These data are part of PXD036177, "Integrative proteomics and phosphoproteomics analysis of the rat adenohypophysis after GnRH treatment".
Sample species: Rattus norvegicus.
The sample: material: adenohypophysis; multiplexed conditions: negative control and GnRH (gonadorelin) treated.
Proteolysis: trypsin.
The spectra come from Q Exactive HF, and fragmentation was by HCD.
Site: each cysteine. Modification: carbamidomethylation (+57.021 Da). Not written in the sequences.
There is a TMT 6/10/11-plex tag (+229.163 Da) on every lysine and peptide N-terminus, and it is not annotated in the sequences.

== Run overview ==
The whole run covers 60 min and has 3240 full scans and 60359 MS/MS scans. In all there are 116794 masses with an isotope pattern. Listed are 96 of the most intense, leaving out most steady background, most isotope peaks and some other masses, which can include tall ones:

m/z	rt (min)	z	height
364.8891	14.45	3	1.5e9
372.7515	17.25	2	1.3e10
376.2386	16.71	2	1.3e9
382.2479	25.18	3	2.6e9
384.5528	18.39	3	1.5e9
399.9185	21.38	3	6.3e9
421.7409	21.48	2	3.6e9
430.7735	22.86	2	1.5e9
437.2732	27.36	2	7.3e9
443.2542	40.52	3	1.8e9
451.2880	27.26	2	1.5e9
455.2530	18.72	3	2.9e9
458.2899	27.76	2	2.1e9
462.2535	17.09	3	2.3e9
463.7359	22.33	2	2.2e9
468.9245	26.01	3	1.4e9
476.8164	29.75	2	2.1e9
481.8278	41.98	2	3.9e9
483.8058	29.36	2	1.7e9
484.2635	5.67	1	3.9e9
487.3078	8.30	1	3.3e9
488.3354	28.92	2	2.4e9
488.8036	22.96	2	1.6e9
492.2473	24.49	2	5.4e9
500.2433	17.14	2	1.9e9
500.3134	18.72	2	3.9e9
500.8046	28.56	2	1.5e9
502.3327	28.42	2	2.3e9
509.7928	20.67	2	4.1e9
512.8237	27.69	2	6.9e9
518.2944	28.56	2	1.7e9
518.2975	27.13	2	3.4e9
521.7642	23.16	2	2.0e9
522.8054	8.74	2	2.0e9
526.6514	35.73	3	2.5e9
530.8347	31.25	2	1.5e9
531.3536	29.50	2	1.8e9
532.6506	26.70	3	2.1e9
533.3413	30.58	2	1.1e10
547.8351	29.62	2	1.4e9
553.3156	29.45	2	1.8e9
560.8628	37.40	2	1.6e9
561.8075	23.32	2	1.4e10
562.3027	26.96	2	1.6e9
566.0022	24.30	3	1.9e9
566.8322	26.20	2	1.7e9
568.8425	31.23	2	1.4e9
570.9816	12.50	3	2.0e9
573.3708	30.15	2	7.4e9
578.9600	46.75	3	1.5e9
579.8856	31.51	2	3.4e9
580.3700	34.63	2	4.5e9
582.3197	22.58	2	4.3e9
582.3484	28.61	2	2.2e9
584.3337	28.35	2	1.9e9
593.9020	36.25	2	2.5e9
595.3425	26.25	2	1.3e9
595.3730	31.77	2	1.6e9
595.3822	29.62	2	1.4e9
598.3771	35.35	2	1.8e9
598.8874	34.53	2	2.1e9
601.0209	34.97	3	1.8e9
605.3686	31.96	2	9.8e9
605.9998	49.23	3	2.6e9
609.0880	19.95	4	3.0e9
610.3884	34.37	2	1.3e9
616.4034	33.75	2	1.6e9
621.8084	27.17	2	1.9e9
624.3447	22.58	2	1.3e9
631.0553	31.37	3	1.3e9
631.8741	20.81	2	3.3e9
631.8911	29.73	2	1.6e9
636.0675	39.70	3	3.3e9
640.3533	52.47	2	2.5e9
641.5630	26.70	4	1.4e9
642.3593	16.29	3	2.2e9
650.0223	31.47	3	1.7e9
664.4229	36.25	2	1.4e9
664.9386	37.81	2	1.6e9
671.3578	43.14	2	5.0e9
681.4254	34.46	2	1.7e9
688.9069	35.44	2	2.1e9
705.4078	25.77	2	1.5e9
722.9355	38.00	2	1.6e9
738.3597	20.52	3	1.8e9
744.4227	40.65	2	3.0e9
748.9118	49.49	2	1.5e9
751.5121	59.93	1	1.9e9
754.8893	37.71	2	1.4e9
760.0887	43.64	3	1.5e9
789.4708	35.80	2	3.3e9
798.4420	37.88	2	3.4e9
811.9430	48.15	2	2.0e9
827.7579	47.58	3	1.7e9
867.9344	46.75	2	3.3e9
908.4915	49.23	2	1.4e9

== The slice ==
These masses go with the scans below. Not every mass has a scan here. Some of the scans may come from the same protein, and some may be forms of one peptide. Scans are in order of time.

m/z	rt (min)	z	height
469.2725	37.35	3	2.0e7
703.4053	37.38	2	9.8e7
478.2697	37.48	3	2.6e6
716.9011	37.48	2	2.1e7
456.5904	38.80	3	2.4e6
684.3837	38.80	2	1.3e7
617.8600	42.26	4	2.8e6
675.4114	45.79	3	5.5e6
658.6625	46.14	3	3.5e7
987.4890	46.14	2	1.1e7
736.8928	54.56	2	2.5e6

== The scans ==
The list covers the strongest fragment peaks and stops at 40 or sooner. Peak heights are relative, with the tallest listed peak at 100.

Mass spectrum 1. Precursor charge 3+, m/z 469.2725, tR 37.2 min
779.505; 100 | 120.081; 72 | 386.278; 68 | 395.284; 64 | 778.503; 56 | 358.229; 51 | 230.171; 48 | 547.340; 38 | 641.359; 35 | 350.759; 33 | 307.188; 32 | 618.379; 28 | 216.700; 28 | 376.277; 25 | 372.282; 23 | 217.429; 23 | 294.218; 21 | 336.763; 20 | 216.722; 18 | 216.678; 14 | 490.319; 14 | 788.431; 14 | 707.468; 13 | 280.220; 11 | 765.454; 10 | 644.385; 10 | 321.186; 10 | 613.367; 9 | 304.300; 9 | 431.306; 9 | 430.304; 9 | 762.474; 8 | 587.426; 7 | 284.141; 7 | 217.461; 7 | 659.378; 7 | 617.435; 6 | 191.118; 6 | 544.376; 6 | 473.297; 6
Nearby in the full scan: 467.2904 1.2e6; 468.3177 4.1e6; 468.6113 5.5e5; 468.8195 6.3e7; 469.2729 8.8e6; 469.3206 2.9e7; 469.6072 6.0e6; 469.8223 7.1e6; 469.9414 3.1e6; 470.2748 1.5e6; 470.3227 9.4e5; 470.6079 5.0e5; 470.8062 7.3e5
Fragment assignments:
* 376.277 = y1 +K
* 490.319 = y2 +N
* 547.340 = y3 +G
* 618.379 = y4 +A
* 765.454 = y5 +F
* 358.229 = b1 +Q
* 641.359 = b3 +PW
* 788.431 = b4 +F
* 473.297 = y2-NH3
* 613.367 = a3
* 120.081 = imm(F)
* 230.171 = intact tag
Leading candidate: QPWFAGNK (prob. 99%)
From: Glutathione S-transferase Mu 2 (Gstm2, P08010)

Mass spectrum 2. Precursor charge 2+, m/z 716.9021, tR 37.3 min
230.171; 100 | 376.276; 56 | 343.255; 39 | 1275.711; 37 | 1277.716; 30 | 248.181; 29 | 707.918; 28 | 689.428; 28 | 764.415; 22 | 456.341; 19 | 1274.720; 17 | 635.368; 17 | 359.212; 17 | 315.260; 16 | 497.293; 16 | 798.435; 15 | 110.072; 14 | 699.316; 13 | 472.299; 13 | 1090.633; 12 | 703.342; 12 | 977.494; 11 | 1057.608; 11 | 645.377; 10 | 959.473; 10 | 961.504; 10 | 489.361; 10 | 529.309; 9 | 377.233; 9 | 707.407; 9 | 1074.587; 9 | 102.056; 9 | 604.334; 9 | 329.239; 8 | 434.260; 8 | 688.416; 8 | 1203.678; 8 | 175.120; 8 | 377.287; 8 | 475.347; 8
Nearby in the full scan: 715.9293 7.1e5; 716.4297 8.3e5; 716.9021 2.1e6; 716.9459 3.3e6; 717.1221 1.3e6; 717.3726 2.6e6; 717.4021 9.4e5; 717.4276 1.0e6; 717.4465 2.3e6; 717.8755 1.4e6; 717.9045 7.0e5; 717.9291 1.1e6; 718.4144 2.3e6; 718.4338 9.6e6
Fragment assignments:
* 376.276 = y1 +K
* 475.347 = y2 +V
* 961.504 = y5 +YYC
* 1074.587 = y6 +L
* 359.212 = b1 +E
* 472.299 = b2 +L
* 635.368 = b3 +Y
* 798.435 = b4 +Y
* 102.056 = imm(E)
* 230.171 = intact tag
Leading candidate: ELYYCVK (prob. 99%)
From: MAP kinase-activating death domain protein (Madd, O08873)

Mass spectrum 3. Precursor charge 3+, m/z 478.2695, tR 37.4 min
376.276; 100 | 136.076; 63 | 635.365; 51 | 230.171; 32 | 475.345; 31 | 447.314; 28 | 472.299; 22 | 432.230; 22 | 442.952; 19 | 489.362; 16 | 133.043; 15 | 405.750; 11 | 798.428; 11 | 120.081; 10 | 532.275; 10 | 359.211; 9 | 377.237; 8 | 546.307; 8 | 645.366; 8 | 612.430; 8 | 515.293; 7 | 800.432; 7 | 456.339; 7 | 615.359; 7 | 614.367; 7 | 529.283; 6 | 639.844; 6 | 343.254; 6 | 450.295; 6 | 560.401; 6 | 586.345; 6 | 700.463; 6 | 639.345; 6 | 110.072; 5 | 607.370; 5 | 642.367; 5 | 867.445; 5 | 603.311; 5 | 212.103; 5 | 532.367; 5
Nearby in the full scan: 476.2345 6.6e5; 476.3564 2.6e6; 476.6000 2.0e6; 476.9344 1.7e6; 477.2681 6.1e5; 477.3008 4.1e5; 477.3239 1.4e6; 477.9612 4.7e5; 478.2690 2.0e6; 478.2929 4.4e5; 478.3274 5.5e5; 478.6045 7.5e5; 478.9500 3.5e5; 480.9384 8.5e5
Same neutral mass as scan 2, at another charge and at about the same time. Shared peaks include that scan's b1, b2, b3, b4, y1 and y2.
Fragment assignments:
* 376.276 = y1 +K
* 475.345 = y2 +V
* 359.211 = b1 +E
* 472.299 = b2 +L
* 635.365 = b3 +Y
* 798.428 = b4 +Y
* 529.283 = y6-NH3^2
* 607.370 = a3
* 133.043 = imm(C(cam))
* 136.076 = imm(Y)
* 230.171 = intact tag
Leading candidate: ELYYCVK (prob. 99%)
From: MAP kinase-activating death domain protein (Madd, O08873)

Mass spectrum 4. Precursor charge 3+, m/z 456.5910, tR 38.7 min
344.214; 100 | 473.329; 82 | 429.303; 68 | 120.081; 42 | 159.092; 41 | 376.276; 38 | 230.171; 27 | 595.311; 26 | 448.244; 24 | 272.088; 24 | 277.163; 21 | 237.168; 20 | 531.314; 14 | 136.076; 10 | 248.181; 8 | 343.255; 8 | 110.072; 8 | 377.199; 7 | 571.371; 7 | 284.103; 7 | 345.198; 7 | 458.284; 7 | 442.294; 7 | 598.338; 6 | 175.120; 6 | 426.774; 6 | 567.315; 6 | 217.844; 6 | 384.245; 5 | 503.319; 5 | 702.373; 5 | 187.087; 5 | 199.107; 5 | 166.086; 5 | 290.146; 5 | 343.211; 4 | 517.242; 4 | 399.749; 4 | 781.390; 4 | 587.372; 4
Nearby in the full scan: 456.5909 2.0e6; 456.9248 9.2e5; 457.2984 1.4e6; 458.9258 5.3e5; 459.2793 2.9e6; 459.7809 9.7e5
Fragment assignments:
* 376.276 = y1 +K
* 473.329 = y2 +P
* 237.168 = y2^2
* 587.372 = y3 +N
* 448.244 = b2 +M[Oxidation]A
* 595.311 = b3 +F
* 781.390 = b4 +W
* 384.245 = b2-CH4SO
* 531.314 = b3-CH4SO
* 567.315 = a3
* 120.081 = imm(F)
* 159.092 = imm(W)
* 230.171 = intact tag
Leading candidate: M[Oxidation]AFWNPK (prob. 99%)
From: Glutathione S-transferase Mu 2 (Gstm2, P08010)

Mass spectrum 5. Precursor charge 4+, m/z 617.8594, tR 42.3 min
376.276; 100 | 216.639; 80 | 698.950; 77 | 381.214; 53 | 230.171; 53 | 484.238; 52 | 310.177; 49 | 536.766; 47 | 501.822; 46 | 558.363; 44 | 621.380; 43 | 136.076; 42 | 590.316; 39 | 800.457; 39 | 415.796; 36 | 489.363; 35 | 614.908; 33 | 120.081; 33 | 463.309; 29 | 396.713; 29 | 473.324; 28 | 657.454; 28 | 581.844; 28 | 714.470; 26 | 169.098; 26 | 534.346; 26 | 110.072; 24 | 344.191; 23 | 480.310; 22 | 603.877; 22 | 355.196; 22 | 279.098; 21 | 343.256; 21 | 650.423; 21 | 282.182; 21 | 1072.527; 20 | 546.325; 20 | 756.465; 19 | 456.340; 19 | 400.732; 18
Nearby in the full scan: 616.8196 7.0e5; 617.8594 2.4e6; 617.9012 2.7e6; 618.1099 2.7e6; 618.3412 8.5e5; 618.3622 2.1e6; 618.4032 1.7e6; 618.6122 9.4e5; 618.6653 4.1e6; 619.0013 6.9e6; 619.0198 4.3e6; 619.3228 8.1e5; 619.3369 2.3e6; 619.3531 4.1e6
Fragment assignments:
* 376.276 = y1 +K
* 473.324 = y2 +P
* 415.796 = y3^2 +K
* 501.822 = y5^2 +GD
* 558.363 = y6^2 +I
* 614.908 = y7^2 +L
* 650.423 = y8^2 +A
* 698.950 = y9^2 +P
* 756.465 = y10^2 +D
* 343.256 = b1 +I
* 480.310 = b2 +H
* 355.196 = b4^2 +NN[Deamidated]
* 1072.527 = b7 +TFD
* 536.766 = b7^2
* 396.713 = b5-H2O^2
* 169.098 = PA internal
* 282.182 = PAL internal
* 110.072 = imm(H)
* 120.081 = imm(F)
* 230.171 = intact tag
Leading candidate: IHNN[Deamidated]TFDPALIGDKPK (prob. 55%) / IHN[Deamidated]NTFDPALIGDKPK (prob. 40%)
These differ only in where the modification sits.
From: MAP kinase-activating death domain protein (Madd, O08873)

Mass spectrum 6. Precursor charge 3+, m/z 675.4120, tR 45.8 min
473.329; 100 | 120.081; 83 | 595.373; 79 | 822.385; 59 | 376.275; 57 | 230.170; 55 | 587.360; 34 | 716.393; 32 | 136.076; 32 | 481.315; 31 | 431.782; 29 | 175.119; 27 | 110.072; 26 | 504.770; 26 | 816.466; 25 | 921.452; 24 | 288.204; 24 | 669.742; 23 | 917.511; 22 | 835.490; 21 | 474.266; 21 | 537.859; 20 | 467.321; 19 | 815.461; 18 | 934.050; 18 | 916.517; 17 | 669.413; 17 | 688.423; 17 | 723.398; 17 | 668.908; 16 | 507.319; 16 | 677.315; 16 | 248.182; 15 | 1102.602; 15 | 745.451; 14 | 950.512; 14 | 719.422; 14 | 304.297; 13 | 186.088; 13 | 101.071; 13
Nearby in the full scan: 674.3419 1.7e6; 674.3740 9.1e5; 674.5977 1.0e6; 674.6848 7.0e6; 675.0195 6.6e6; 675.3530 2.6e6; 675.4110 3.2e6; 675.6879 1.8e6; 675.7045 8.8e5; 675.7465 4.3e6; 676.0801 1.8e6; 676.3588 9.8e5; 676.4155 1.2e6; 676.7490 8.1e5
Fragment assignments:
* 376.275 = y1 +K
* 473.329 = y2 +P
* 688.423 = y4 +TN
* 835.490 = y5 +F
* 950.512 = y6 +D
* 431.782 = b3^2 +KFQ
* 481.315 = b4^2 +V
* 537.859 = b5^2 +L
* 595.373 = b6^2 +D
* 668.908 = b7^2 +F
* 719.422 = b8^2 +T
* 816.466 = b10-NH3^2
* 669.413 = precursor-H2O^3
* 669.742 = precursor-NH3^3
* 101.071 = imm(Q)
* 120.081 = imm(F)
* 230.170 = intact tag
Leading candidate: KFQVLDFTNPK (prob. 99%)
From: Large ribosomal subunit protein uL1m (Mrpl1, D3ZFE9)

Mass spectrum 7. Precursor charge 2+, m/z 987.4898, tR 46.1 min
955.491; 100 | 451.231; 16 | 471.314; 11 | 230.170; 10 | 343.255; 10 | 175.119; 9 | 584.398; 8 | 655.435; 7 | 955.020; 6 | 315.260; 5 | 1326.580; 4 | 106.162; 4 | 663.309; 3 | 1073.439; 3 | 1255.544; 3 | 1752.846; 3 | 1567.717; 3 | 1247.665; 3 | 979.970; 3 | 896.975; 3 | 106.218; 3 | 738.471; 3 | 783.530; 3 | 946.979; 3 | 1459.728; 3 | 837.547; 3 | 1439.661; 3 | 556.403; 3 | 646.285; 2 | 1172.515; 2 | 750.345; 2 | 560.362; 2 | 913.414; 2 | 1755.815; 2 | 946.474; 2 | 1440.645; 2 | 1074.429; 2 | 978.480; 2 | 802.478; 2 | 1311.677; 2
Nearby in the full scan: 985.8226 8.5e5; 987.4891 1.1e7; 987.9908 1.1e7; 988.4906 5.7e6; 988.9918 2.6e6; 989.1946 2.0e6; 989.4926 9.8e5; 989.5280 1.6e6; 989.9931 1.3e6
Fragment assignments:
* 175.119 = y1 +R
* 451.231 = y3 +FE
* 663.309 = y5 +PD
* 750.345 = y6 +S
* 913.414 = y7 +Y
* 1073.439 = y8 +C
* 1172.515 = y9 +V
* 343.255 = b1 +L
* 471.314 = b2 +Q
* 584.398 = b3 +L
* 655.435 = b4 +A
* 802.478 = b5 +M[Oxidation]
* 1311.677 = b9
* 646.285 = y5-NH3
* 1255.544 = y10-CH4SO
* 1326.580 = y11-CH4SO
* 1439.661 = y12-CH4SO
* 1567.717 = y13-CH4SO
* 738.471 = b5-CH4SO
* 837.547 = b6-CH4SO
* 1247.665 = b9-CH4SO
* 315.260 = a1
* 556.403 = a3
* 955.491 = precursor-CH4SO^2
* 978.480 = precursor-H2O^2
* 230.170 = intact tag
Leading candidate: LQLAM[Oxidation]VCYSPDFER (prob. 99%)
From: Glutathione S-transferase Mu 2 (Gstm2, P08010)

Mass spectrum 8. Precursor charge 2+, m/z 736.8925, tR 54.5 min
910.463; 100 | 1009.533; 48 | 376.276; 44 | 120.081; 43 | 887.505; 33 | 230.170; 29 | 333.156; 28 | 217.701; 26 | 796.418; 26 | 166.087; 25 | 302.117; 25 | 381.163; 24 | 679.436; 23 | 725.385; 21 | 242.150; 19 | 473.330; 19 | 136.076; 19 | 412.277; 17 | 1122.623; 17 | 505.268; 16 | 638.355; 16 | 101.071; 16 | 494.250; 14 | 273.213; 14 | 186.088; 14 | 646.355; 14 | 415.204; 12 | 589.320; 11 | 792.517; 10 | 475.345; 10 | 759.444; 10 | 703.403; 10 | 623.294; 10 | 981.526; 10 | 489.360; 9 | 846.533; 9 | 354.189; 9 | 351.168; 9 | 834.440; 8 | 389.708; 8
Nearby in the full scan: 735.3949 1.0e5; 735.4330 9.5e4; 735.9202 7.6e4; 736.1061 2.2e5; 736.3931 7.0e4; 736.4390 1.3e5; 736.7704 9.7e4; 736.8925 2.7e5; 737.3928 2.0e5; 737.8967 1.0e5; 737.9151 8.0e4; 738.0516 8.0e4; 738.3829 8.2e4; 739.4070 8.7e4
Fragment assignments:
* 166.087 = y1 +F
* 351.168 = y3 +QG
* 638.355 = b3 +FFN
* 725.385 = b4 +S
* 796.418 = b5 +A
* 910.463 = b6 +N
* 1009.533 = b7 +V
* 1122.623 = b8 +L
* 333.156 = y3-H2O
* 101.071 = imm(Q)
* 120.081 = imm(F)
* 230.170 = intact tag
Leading candidate: FFNSANVLQGF (prob. 99%)
From: MAP kinase-activating death domain protein (Madd, O08873)

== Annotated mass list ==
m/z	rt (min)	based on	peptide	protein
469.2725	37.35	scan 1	QPWFAGNK	Gstm2
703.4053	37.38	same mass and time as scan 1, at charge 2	QPWFAGNK	Gstm2
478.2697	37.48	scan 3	ELYYCVK	Madd
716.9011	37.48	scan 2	ELYYCVK	Madd
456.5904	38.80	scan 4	M[Oxidation]AFWNPK	Gstm2
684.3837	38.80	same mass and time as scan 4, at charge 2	M[Oxidation]AFWNPK	Gstm2
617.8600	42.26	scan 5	IHNN[Deamidated]TFDPALIGDKPK (site uncertain)	Madd
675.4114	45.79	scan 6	KFQVLDFTNPK	Mrpl1
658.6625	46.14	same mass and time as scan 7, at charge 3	LQLAM[Oxidation]VCYSPDFER	Gstm2
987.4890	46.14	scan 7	LQLAM[Oxidation]VCYSPDFER	Gstm2
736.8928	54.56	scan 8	FFNSANVLQGF	Madd

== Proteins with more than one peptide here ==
- Scans 1, 4 and 7: 3 peptides of Glutathione S-transferase Mu 2 (Gstm2, P08010). These scans cover residues 109-122, 145-152 and 212-218 of its 218 residues.
- Scans 2, 3, 5 and 8: 3 peptides of MAP kinase-activating death domain protein (Madd, O08873). These scans cover residues 495-505, 565-580 and 1472-1478 of its 1602 residues.